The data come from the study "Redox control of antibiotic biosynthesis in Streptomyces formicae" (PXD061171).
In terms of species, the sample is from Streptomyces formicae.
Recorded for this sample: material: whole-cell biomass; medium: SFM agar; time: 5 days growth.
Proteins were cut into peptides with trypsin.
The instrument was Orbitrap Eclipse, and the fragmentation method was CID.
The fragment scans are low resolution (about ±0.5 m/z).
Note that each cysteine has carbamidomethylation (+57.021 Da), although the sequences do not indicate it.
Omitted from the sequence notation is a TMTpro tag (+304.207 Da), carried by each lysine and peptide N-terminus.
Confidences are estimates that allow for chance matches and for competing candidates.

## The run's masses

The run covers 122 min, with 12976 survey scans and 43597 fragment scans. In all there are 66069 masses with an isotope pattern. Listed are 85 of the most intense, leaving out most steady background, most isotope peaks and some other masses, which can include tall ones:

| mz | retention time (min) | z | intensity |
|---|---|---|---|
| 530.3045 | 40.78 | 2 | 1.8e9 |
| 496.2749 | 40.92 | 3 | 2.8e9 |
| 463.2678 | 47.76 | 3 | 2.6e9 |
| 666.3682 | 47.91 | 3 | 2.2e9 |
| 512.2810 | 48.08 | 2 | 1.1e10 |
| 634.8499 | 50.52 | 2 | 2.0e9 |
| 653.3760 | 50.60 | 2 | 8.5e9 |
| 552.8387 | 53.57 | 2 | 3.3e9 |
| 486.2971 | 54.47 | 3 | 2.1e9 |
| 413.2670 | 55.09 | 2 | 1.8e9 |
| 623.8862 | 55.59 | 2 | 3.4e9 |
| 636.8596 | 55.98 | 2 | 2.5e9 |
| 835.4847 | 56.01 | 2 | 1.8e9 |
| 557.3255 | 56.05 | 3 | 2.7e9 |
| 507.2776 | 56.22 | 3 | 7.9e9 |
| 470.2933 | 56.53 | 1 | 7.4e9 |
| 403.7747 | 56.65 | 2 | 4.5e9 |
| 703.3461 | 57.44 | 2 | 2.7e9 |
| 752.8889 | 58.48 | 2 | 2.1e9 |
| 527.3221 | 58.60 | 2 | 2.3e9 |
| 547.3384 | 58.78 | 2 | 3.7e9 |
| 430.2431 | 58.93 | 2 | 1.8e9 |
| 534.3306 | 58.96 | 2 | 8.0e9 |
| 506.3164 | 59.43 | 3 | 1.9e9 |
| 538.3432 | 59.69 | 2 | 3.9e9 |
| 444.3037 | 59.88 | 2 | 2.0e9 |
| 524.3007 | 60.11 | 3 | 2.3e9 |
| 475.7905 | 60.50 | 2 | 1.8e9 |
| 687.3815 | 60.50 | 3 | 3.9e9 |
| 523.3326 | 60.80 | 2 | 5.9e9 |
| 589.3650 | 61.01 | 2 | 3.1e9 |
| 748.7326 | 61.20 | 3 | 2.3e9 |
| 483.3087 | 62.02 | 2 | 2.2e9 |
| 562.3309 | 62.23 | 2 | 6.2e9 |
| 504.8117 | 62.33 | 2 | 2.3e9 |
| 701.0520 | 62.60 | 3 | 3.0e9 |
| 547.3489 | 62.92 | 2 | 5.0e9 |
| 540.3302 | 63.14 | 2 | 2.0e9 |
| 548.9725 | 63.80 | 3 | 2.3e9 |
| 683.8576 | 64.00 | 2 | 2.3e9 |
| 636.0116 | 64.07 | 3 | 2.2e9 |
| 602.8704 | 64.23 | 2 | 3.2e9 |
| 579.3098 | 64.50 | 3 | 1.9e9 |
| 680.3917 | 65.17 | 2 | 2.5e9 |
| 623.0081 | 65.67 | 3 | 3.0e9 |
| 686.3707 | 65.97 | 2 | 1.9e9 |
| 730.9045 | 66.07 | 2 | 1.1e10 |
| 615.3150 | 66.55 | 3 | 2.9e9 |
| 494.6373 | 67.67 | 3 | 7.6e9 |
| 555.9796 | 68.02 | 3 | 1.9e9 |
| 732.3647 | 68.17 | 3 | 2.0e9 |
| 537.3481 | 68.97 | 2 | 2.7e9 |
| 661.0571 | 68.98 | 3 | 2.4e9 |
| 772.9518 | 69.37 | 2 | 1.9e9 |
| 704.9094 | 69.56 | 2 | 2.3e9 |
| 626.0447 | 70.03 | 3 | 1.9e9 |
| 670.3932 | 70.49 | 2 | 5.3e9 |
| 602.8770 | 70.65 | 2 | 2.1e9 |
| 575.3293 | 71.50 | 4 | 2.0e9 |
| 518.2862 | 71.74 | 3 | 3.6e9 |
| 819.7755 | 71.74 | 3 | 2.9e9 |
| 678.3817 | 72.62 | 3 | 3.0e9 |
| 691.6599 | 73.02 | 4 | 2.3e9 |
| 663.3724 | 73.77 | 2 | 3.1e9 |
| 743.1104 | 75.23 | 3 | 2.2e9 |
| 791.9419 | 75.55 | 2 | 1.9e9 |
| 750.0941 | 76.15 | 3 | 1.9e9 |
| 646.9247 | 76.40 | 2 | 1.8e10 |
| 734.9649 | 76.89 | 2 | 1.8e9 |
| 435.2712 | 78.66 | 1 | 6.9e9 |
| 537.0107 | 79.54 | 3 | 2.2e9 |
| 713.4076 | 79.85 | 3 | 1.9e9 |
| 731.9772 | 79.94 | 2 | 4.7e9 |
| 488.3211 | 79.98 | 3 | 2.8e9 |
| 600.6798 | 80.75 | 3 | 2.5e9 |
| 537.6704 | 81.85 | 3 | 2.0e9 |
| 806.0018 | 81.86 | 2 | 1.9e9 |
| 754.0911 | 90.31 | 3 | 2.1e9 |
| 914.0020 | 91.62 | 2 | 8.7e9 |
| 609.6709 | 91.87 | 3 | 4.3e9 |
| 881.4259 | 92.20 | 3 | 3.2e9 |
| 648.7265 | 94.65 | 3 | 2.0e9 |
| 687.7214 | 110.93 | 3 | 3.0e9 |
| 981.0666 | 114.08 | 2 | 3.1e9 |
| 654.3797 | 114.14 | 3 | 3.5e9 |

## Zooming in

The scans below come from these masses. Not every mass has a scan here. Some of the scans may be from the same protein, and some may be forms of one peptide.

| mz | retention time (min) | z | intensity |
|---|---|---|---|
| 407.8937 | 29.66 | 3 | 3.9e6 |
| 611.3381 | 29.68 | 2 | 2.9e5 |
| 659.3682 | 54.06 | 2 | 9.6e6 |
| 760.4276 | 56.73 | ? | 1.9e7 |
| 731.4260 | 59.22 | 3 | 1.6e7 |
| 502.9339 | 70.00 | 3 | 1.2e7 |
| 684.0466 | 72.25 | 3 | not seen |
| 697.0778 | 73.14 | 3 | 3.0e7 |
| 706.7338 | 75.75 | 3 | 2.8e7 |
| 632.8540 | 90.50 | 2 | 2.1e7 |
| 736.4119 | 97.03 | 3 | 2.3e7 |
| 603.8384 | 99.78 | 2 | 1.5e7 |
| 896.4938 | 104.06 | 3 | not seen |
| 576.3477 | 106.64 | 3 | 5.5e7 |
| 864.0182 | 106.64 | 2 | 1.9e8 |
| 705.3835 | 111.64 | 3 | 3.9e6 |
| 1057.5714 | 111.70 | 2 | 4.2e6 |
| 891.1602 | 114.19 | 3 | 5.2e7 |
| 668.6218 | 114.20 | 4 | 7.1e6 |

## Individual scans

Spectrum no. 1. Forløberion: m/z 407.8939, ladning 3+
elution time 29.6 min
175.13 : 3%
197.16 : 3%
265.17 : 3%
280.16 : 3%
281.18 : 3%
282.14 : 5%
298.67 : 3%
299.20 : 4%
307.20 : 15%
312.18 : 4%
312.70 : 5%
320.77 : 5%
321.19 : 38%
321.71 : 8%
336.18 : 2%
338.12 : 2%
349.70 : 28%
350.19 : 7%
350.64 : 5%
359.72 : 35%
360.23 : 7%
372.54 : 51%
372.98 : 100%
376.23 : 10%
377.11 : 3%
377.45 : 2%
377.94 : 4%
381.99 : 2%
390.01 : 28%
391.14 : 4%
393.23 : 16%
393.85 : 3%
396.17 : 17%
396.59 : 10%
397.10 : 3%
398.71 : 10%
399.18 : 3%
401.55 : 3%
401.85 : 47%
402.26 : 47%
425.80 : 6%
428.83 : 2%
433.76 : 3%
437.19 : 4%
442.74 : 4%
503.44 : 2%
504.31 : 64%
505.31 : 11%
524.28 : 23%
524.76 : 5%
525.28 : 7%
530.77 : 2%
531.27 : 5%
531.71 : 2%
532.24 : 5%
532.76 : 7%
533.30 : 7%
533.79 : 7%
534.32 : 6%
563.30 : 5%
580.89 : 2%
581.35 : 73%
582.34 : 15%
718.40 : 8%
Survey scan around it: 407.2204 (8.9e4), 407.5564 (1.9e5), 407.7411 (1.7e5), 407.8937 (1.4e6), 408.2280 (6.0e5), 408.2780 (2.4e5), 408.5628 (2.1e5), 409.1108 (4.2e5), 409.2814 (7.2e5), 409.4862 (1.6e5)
Ranking:
1. AQHGSVYR, probability 99%
Protein: Altered inheritance of mitochondria protein 6 (KY5_0770c, A0A291Q2Q2)
Ion assignments:
175.13: y1+
321.19: b3++ or y2-NH3+
338.12: y2+
349.70: b4++
359.72: y6++
376.23: b1+
377.11: b1+ iso1
393.23: b5++
402.26: parent-H2O+++
437.19: y3+
442.74: b6++
504.31: b2+
505.31: b2+ iso1
524.28: y4+ or b7++
581.35: y5+
582.34: y5+ iso1
718.40: y6+

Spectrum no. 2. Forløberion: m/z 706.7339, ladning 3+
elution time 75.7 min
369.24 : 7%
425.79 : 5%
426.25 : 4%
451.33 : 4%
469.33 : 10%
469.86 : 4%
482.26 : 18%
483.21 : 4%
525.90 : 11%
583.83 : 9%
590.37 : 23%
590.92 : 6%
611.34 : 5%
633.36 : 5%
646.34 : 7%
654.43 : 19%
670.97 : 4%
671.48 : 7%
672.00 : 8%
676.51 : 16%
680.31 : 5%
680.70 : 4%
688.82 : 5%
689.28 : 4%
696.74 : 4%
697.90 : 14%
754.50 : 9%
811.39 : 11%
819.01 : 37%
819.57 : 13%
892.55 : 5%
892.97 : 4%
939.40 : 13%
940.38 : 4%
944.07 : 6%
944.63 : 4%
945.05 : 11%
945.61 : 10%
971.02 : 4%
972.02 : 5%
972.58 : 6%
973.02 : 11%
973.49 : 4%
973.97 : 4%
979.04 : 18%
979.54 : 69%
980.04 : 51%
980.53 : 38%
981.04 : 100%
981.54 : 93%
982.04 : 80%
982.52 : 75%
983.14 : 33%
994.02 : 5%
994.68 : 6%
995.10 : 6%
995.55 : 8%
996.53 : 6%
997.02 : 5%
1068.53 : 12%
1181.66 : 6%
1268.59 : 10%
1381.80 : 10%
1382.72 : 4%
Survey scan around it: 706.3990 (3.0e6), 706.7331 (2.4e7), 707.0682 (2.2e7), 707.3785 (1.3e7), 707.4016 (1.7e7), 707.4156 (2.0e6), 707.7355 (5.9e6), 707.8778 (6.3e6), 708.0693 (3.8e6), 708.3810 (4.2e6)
Ranking:
1. KLSLEQSLEFCR, probability 99%
Protein: Large ribosomal subunit assembly factor BipA (bipA, A0A291QF95)
Ion assignments:
369.24: b1++
425.79: b2++
469.33: b3++
482.26: y3+
483.21: y3+ iso1
525.90: b4++ or y8-H2O++
590.37: b5++
611.34: y4+
654.43: b6++
697.90: b7++
754.50: b8++
811.39: y6+
819.01: b9++
892.55: b10++
939.40: y7+
940.38: y7+ iso1
973.02: b11++
1068.53: y8+
1181.66: y9+
1268.59: y10+
1381.80: y11+
1382.72: y11+ iso1

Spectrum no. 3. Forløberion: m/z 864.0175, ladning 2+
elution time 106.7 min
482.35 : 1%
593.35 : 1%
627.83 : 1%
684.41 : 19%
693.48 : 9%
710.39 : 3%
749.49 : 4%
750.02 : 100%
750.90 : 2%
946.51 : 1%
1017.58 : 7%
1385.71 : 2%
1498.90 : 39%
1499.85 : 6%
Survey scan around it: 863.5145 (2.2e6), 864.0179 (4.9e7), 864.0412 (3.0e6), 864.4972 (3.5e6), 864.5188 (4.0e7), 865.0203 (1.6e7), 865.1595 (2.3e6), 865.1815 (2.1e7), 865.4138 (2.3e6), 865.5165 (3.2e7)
Ranking:
1. LADLGTAAPASLIPL, probability 90%
Protein: Altered inheritance of mitochondria protein 6 (KY5_0770c, A0A291Q2Q2)
Ion assignments:
693.48: b12++ or y7-NH3+
710.39: y7+
946.51: b7+
1017.58: b8+
1385.71: b12+
1498.90: b13+
1499.85: b13+ iso1

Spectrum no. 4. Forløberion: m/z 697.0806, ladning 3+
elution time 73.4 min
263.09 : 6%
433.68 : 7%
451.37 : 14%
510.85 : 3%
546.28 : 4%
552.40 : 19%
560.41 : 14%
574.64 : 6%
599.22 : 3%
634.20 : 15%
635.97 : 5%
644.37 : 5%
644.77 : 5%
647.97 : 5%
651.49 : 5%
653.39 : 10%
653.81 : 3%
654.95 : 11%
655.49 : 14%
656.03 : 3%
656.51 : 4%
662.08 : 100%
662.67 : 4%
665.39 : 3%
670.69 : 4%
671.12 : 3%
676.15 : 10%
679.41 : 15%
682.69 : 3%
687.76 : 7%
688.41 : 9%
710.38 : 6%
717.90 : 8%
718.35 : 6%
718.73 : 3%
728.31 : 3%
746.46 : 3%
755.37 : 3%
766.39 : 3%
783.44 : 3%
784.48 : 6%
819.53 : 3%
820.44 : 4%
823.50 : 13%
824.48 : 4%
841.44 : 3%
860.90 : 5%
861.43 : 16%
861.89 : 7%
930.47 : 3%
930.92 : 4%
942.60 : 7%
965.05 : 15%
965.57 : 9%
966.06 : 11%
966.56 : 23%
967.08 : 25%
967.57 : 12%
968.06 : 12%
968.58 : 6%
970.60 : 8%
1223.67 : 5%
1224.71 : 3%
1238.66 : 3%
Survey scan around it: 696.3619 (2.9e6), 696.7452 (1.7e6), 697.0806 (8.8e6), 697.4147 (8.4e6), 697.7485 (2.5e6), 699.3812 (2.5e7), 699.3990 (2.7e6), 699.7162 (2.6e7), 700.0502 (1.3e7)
Ranking:
1. KEPGVWEGFK, probability 90%
Protein: Large-conductance mechanosensitive channel (mscL, A0A291Q9N5)
Ion assignments:
451.37: y1+
560.41: b5++
653.39: b6++
655.49: y3+
746.46: b8++
766.39: y4-H2O+
784.48: y4+
970.60: y5+
1223.67: y8+
1224.71: y8+ iso1

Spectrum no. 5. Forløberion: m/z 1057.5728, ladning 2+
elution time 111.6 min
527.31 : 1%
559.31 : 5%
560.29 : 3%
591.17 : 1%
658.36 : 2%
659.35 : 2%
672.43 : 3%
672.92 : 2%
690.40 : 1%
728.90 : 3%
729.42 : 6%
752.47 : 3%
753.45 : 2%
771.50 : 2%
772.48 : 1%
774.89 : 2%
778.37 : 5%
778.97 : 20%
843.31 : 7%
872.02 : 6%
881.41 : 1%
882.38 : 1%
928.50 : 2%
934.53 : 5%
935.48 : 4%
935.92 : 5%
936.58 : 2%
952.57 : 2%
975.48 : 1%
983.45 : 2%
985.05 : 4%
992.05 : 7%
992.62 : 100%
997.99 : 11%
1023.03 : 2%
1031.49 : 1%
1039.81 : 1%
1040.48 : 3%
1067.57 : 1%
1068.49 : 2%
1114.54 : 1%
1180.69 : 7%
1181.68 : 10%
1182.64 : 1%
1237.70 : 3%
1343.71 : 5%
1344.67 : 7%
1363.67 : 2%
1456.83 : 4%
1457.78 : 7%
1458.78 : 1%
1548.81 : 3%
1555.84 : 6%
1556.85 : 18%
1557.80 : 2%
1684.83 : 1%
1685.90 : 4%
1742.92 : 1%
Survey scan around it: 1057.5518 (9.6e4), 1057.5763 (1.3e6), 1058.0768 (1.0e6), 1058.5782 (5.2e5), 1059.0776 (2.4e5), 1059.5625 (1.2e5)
Ranking:
1. FNSVEADIYLVEGQLL, probability 90%
Protein: Altered inheritance of mitochondria protein 6 (KY5_0770c, A0A291Q2Q2)
Ion assignments:
559.31: y5+
560.29: y5+ iso1
658.36: y6+
752.47: b4+
771.50: y7+
772.48: y7+ iso1
1067.57: b7+
1180.69: b8+
1343.71: b9+
1344.67: y12-H2O+
1456.83: b10+
1548.81: y14+
1555.84: b11+

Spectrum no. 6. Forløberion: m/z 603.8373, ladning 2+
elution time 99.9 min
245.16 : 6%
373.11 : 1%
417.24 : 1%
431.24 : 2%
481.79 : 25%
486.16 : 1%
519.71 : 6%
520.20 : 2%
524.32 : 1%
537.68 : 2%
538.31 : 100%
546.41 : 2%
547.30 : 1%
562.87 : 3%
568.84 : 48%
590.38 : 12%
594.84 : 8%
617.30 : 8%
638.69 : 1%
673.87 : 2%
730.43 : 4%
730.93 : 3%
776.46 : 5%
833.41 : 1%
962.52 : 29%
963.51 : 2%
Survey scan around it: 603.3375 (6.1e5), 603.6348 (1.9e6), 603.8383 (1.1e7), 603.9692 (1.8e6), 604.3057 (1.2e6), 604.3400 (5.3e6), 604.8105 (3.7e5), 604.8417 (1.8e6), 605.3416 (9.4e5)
Ranking:
1. DAVWGELL, probability 99%
Protein: Altered inheritance of mitochondria protein 6 (KY5_0770c, A0A291Q2Q2)
Ion assignments:
245.16: y2+
590.38: b3+
594.84: parent-H2O++
617.30: y5+
776.46: b4+
833.41: b5+
962.52: b6+
963.51: b6+ iso1

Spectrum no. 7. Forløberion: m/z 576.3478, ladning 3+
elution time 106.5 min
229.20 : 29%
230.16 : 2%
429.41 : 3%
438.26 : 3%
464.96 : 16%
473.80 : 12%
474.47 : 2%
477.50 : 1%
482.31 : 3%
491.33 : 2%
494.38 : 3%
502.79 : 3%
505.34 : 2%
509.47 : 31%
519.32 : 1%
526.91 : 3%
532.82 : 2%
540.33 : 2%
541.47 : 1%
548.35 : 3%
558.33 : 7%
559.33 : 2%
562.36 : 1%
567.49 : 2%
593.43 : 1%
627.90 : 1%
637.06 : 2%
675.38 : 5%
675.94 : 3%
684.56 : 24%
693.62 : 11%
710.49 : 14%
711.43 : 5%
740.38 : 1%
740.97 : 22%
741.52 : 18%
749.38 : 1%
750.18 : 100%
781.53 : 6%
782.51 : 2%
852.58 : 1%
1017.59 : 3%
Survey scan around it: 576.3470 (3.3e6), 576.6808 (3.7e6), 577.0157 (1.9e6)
Ranking:
1. LADLGTAAPASLIPL, probability 90%
Protein: Altered inheritance of mitochondria protein 6 (KY5_0770c, A0A291Q2Q2)
Ion assignments:
229.20: y2+
464.96: b7-H2O++
473.80: b7++
509.47: b8++
684.56: b12-H2O++
693.62: b12++
710.49: y7+
711.43: y7+ iso1
740.97: b13-H2O++
750.18: b13++
781.53: y8+
782.51: y8+ iso1
852.58: y9+
1017.59: b8+

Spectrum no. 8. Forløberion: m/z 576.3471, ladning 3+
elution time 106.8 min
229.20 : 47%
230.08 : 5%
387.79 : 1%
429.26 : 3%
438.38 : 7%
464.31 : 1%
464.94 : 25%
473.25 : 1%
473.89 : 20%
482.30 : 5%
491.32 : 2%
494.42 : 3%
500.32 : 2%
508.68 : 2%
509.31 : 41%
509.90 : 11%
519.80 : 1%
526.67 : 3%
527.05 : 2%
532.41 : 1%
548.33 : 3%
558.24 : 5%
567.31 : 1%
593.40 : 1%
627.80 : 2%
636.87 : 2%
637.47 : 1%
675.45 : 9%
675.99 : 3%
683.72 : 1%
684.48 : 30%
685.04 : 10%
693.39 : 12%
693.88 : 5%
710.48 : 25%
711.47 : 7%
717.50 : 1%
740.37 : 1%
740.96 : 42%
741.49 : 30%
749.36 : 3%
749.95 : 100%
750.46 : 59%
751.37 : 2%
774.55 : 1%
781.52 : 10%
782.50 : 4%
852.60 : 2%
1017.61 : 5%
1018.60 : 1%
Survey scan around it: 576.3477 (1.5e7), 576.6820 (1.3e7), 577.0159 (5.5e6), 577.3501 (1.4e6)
The same precursor as scan 7 and at about the same time. Shared peaks include scan 7's b8+, b8++, b12++, b13++, y2+, y7+, y8+ and y9+.
Ranking:
1. LADLGTAAPASLIPL, probability 90%
Protein: Altered inheritance of mitochondria protein 6 (KY5_0770c, A0A291Q2Q2)
Ion assignments:
229.20: y2+
464.94: b7-H2O++
473.89: b7++
509.31: b8++
684.48: b12-H2O++
693.39: b12++
710.48: y7+
711.47: y7+ iso1
740.96: b13-H2O++
749.95: b13++
781.52: y8+
782.50: y8+ iso1
852.60: y9+
1017.61: b8+
1018.60: b8+ iso1

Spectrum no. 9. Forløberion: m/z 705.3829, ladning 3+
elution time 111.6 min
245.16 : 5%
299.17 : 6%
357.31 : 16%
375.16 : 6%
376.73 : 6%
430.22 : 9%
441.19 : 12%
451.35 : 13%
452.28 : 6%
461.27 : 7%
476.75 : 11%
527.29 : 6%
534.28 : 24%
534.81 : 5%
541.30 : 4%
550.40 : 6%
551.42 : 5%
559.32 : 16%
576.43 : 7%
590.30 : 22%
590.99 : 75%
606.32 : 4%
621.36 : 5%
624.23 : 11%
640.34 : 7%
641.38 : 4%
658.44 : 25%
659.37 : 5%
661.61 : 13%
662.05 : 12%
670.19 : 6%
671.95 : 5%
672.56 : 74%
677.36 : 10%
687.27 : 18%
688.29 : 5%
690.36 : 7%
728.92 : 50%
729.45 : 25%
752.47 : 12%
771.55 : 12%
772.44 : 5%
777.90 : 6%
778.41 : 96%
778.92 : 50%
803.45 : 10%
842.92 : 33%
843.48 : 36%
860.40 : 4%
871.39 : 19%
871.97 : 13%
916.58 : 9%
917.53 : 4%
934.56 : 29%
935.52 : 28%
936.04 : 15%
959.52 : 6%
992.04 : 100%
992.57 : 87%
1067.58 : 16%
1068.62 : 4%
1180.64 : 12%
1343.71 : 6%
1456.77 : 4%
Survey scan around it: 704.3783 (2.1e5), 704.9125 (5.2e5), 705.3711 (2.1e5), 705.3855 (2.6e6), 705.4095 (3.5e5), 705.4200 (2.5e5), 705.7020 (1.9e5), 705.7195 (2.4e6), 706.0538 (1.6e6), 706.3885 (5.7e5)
Same neutral mass as scan 5, in a different charge state and at about the same time. Shared peaks include that scan's b4+, b7+, b8+, b9+, b10+, y5+, y6+ and y7+.
Ranking:
1. FNSVEADIYLVEGQLL, probability 90%
Protein: Altered inheritance of mitochondria protein 6 (KY5_0770c, A0A291Q2Q2)
Ion assignments:
245.16: y2+
430.22: y4+
476.75: b6++
534.28: b7++
541.30: y5-H2O+
559.32: y5+
590.99: b8++
640.34: y6-H2O+
658.44: y6+
659.37: y6+ iso1
672.56: b9++
728.92: b10++
752.47: b4+
771.55: y7+
772.44: y7+ iso1
778.41: b11++
842.92: b12++
871.39: b13++
916.58: y8-H2O+
917.53: y8-H2O+ iso1
934.56: y8+
992.04: b15++
1067.58: b7+
1068.62: b7+ iso1
1180.64: b8+
1343.71: b9+
1456.77: b10+

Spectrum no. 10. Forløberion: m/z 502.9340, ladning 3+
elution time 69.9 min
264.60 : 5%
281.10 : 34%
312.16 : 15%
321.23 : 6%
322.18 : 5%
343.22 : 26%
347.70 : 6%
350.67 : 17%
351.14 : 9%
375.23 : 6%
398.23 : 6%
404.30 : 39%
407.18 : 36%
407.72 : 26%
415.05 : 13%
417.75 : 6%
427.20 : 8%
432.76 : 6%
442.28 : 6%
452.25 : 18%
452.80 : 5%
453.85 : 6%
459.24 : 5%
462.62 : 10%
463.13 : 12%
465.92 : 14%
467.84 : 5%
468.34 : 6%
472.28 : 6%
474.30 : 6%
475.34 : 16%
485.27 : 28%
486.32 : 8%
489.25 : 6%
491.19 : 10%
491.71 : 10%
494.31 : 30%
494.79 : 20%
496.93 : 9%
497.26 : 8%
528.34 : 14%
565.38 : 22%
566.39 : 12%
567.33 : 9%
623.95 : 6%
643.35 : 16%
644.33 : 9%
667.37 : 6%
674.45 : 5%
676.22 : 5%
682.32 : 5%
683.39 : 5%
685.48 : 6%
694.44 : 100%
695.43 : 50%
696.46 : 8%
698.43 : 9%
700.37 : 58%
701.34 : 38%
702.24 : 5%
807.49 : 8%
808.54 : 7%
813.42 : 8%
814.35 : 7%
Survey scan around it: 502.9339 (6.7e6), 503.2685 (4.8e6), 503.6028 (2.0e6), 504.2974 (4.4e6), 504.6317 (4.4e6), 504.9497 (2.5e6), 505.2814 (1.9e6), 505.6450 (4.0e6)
Ranking:
1. FLEIGDTDHR, probability 99%
Protein: Endonuclease/exonuclease/phosphatase domain-containing protein (KY5_4172c, A0A291QBL4)
Ion assignments:
312.16: y2+
350.67: y6++
404.30: b4++
407.18: y7++
427.20: y3+
432.76: b5++
452.25: b1+
496.93: parent-H2O+++
528.34: y4+ or y9++
565.38: b2+
643.35: y5+
644.33: y5+ iso1
682.32: y6-H2O+
694.44: b3+
695.43: b3+ iso1
700.37: y6+
807.49: b4+
813.42: y7+

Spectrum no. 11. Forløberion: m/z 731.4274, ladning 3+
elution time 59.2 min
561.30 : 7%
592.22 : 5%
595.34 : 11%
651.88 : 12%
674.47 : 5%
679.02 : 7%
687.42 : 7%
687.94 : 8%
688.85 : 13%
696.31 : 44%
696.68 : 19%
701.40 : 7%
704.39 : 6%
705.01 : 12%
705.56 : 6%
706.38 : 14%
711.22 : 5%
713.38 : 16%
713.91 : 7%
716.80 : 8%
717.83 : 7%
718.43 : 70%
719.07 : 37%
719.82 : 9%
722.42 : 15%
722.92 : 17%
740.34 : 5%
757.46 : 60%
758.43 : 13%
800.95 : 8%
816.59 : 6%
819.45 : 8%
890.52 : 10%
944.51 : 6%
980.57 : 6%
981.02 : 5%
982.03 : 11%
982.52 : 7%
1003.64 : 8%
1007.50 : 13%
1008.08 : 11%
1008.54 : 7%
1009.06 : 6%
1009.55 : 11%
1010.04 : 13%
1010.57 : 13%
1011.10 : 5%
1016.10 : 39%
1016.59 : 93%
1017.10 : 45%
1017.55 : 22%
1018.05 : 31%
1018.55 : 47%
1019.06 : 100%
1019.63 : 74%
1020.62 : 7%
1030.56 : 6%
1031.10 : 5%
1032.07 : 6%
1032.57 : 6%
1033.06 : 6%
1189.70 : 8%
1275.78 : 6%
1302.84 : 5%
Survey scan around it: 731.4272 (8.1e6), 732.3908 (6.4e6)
Ranking:
1. SAENLALKPVNGTNR, probability 99%
Protein: Putative secreted protein (KY5_0172, A0A291Q0G6)
Ion assignments:
561.30: y5+
592.22: b3+
595.34: y8++
651.88: y9++
687.42: y10++
706.38: b4+
718.43: b8++
757.46: y7+
758.43: y7+ iso1
800.95: y12++
816.59: b10++
819.45: b5+
890.52: b6+
1003.64: b7+
1010.04: b14++
1189.70: y8+
1302.84: y9+

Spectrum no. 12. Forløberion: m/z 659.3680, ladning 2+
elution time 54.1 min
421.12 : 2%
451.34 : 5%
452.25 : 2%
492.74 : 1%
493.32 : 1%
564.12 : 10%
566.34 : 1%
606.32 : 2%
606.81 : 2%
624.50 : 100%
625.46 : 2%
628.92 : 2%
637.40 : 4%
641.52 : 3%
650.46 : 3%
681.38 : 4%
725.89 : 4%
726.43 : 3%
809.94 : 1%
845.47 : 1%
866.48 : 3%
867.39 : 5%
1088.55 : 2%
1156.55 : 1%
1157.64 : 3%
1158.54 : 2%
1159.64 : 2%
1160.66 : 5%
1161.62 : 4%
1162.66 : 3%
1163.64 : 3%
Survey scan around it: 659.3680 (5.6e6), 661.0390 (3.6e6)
Ranking:
1. FGGDADK, probability 90%
Protein: L-fuco-beta-pyranose dehydrogenase (KY5_4577c, A0A291QDR6)
Ion assignments:
451.34: y1+
452.25: b1+
637.40: y3+
650.46: parent-H2O++
681.38: b4+
866.48: y6+
867.39: b6+

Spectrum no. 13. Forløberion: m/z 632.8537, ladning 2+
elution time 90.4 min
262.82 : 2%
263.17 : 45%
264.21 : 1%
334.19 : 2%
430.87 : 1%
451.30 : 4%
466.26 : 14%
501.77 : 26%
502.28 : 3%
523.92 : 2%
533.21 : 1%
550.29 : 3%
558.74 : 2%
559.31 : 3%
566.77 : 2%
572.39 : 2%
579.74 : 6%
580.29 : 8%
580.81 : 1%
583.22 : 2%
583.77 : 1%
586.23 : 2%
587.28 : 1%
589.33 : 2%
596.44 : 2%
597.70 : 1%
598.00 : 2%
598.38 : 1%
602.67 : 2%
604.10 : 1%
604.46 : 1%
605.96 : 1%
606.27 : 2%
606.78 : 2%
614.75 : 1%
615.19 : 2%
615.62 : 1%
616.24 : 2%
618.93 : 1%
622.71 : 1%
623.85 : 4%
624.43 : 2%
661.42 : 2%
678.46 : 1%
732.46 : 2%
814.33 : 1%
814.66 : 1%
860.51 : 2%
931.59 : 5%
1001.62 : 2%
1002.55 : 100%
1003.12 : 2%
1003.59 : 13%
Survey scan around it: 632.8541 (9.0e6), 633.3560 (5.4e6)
Ranking:
1. WAVAQAAPF, probability 99%
Protein: Putative secreted protein (KY5_0172, A0A291Q0G6)
Ion assignments:
263.17: y2+
334.19: y3+
623.85: parent-H2O++
661.42: b3+
931.59: b6+
1002.55: b7+

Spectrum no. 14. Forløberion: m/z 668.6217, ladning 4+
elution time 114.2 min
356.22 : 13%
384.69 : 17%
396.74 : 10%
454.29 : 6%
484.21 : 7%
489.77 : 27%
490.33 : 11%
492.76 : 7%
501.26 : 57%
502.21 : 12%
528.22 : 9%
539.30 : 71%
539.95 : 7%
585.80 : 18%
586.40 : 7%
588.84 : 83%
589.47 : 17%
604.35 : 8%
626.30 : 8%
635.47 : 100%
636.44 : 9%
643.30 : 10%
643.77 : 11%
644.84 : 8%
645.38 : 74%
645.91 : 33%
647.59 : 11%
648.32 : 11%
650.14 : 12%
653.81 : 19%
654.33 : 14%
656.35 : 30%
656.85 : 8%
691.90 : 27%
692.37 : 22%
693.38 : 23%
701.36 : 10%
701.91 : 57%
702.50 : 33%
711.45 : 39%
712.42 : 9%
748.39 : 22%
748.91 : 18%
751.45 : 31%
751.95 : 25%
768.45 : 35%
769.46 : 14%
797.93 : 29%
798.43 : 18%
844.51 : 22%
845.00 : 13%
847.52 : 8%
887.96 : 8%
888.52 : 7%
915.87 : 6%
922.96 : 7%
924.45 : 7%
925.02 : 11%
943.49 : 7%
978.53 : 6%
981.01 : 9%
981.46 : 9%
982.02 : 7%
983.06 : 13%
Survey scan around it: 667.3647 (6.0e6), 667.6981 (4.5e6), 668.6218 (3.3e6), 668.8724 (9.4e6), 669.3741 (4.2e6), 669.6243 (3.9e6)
Ranking:
1. GLSMVDAVVLLVDASEGPLPQTR, probability 99%
Protein: Large ribosomal subunit assembly factor BipA (bipA, A0A291QF95)
Ion assignments:
356.22: y6++
484.21: y4-NH3+
492.76: y9++
501.26: y4+
502.21: y4+ iso1
585.80: y11++
635.47: y12++
691.90: y13++
701.91: b11++
711.45: y6+
712.42: y6+ iso1
748.39: y14++
751.45: b12++
768.45: y7+
769.46: y7+ iso1
797.93: y15++
844.51: b14++
847.52: y16++
887.96: b15++
943.49: b16-H2O++
978.53: b7+
981.01: b17++ or y19-H2O++

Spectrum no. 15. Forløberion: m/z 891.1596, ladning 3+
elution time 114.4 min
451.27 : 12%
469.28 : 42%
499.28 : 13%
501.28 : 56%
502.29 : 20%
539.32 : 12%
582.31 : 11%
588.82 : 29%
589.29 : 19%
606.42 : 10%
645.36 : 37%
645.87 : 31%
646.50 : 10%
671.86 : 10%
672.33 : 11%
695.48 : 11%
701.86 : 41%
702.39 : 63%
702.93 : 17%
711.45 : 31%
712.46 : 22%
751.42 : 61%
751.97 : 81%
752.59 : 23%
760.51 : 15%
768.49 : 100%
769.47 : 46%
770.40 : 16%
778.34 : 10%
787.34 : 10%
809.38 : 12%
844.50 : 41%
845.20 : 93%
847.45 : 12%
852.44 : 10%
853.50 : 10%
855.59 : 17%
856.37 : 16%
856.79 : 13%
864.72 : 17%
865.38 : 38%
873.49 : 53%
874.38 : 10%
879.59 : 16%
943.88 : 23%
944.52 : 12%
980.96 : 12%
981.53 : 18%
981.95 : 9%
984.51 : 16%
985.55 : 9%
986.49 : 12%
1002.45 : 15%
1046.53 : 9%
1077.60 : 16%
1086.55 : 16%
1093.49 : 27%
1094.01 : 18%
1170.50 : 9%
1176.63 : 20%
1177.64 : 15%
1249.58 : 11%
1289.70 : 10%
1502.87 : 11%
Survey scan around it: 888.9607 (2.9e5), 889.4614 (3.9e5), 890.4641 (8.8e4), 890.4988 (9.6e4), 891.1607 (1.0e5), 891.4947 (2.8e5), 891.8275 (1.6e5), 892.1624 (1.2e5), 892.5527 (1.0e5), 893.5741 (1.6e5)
Same neutral mass as scan 14, at another charge and at about the same time. Recurring here: that scan's b11++, b12++, b14++, y4+, y6+, y7+ and y16++.
Ranking:
1. GLSMVDAVVLLVDASEGPLPQTR, probability 90%
Protein: Large ribosomal subunit assembly factor BipA (bipA, A0A291QF95)
Ion assignments:
501.28: y4+
502.29: y4+ iso1
702.39: b11++
711.45: y6+
751.42: b12++
768.49: y7+
769.47: y7+ iso1
809.38: b13++
844.50: b14++
847.45: y16++
980.96: b17++ or y19-H2O++
984.51: y9+
985.55: y9+ iso1
1077.60: b8+
1086.55: b19++
1170.50: y11+
1176.63: b9+
1177.64: b9+ iso1
1249.58: b22++
1289.70: b10+

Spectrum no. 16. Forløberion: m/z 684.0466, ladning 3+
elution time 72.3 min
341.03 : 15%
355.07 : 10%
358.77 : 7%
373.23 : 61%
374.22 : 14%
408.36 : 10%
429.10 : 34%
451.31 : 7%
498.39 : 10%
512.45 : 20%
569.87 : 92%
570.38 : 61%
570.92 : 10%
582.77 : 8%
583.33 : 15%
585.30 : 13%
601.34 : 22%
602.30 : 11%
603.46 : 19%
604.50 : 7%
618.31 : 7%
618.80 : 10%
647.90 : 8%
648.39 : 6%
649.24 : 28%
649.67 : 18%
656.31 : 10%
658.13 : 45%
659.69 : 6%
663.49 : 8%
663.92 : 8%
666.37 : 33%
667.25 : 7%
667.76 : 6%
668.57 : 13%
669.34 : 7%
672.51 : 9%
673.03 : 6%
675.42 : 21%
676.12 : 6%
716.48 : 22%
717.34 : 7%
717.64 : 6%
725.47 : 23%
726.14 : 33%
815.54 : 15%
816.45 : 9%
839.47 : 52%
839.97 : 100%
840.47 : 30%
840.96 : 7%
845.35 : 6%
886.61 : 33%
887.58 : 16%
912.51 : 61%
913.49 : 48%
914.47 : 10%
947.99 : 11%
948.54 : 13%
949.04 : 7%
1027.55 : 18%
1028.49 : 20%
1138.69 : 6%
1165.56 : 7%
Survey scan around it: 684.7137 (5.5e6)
Ranking:
1. GQLLVAHDPVDLDPTR, probability 99%
Protein: Altered inheritance of mitochondria protein 6 (KY5_0770c, A0A291Q2Q2)
Ion assignments:
373.23: y3+
374.22: y3+ iso1
408.36: y7++ or b5++
512.45: b7++
569.87: b8++
582.77: y10++
601.34: y5+
602.30: y5+ iso1
603.46: b3+
604.50: b3+ iso1
618.80: y11++ or b9++
716.48: b4+ or y6+
725.47: b11++
815.54: b5+ or y7+
839.47: b13++
886.61: b6+
887.58: b6+ iso1
912.51: y8+
1027.55: y9+
1138.69: b8+

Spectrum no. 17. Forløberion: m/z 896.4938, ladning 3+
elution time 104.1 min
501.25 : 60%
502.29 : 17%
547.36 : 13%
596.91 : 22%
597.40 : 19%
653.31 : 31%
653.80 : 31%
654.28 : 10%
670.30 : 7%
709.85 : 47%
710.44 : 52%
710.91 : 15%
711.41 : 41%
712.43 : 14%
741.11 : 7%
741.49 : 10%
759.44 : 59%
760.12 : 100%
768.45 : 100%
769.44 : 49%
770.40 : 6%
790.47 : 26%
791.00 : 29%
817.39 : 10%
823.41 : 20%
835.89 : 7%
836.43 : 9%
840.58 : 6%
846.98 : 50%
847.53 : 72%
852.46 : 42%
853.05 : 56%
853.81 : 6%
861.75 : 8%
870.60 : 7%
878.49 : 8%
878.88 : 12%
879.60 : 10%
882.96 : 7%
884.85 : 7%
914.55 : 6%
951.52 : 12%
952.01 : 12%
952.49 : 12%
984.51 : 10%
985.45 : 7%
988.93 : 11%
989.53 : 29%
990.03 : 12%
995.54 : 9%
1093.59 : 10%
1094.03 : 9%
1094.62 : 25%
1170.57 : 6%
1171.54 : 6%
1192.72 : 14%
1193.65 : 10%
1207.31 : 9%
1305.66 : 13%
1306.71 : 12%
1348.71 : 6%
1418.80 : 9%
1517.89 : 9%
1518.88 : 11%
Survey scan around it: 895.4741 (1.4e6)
Against scan 14, this peptide measures about 16.00 Da heavier. Recurring here: that scan's y4+, y6+, y7+ and y16++. Moved by the same mass, divided by the ion's charge: scan 14's b11++ to 709.85, b12++ to 759.44, b14++ to 852.46.
Ranking:
1. GLSM(ox)VDAVVLLVDASEGPLPQTR, probability 99%
Protein: Large ribosomal subunit assembly factor BipA (bipA, A0A291QF95)
Ion assignments:
501.25: y4+
502.29: y4+ iso1
547.36: b8++
596.91: b9++
709.85: b11++
711.41: y6+
712.43: y6+ iso1
759.44: b12++
768.45: y7+
769.44: y7+ iso1
790.47: b5-H2O+
817.39: b13++
847.53: y16++
852.46: b14++
882.96: y17++
951.52: b16-H2O++
984.51: y9+
985.45: y9+ iso1
988.93: b17++
990.03: y19++
1093.59: b8+
1094.03: b19++
1170.57: y11+
1192.72: b9+
1193.65: b9+ iso1
1305.66: b10+
1306.71: b10+ iso1
1418.80: b11+
1517.89: b12+

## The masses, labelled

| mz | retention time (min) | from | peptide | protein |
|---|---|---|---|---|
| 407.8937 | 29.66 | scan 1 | AQHGSVYR | Altered inheritance of mitochondria protein 6 (A0A291Q2Q2) |
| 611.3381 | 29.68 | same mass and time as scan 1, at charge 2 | AQHGSVYR | Altered inheritance of mitochondria protein 6 (A0A291Q2Q2) |
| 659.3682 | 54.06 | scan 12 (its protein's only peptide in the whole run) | FGGDADK | L-fuco-beta-pyranose dehydrogenase (A0A291QDR6) (rests on one peptide) |
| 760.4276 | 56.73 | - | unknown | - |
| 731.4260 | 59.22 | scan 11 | SAENLALKPVNGTNR | Putative secreted protein (A0A291Q0G6) |
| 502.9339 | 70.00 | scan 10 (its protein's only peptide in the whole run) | FLEIGDTDHR | Endonuclease/exonuclease/phosphatase domain-containing protein (A0A291QBL4) (rests on one peptide) |
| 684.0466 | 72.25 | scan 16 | GQLLVAHDPVDLDPTR | Altered inheritance of mitochondria protein 6 (A0A291Q2Q2) |
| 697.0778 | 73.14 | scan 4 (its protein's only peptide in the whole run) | KEPGVWEGFK | mscL (rests on one peptide) |
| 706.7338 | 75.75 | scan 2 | KLSLEQSLEFCR | bipA |
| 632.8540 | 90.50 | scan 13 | WAVAQAAPF | Putative secreted protein (A0A291Q0G6) |
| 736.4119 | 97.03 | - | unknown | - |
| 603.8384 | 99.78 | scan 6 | DAVWGELL | Altered inheritance of mitochondria protein 6 (A0A291Q2Q2) |
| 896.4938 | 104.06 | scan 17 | GLSM(ox)VDAVVLLVDASEGPLPQTR | bipA |
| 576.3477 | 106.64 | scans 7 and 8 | LADLGTAAPASLIPL | Altered inheritance of mitochondria protein 6 (A0A291Q2Q2) |
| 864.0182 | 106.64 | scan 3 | LADLGTAAPASLIPL | Altered inheritance of mitochondria protein 6 (A0A291Q2Q2) |
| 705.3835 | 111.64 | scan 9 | FNSVEADIYLVEGQLL | Altered inheritance of mitochondria protein 6 (A0A291Q2Q2) |
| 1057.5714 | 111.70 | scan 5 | FNSVEADIYLVEGQLL | Altered inheritance of mitochondria protein 6 (A0A291Q2Q2) |
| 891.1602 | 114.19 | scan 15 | GLSMVDAVVLLVDASEGPLPQTR | bipA |
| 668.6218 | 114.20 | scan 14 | GLSMVDAVVLLVDASEGPLPQTR | bipA |

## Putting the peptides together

- Scans 1, 3, 5, 6, 7, 8, 9 and 16: 5 peptides of Altered inheritance of mitochondria protein 6 (KY5_0770c, A0A291Q2Q2). These scans cover residues 64-91, 107-114, 190-204 and 257-264 of its 288 residues.
- Scans 2, 14, 15 and 17: 2 peptides of Large ribosomal subunit assembly factor BipA (bipA, A0A291QF95). These scans cover residues 98-120 and 579-590 of its 624 residues.
- Scans 11 and 13: 2 peptides of Putative secreted protein (KY5_0172, A0A291Q0G6). These scans cover residues 137-160 of its 587 residues.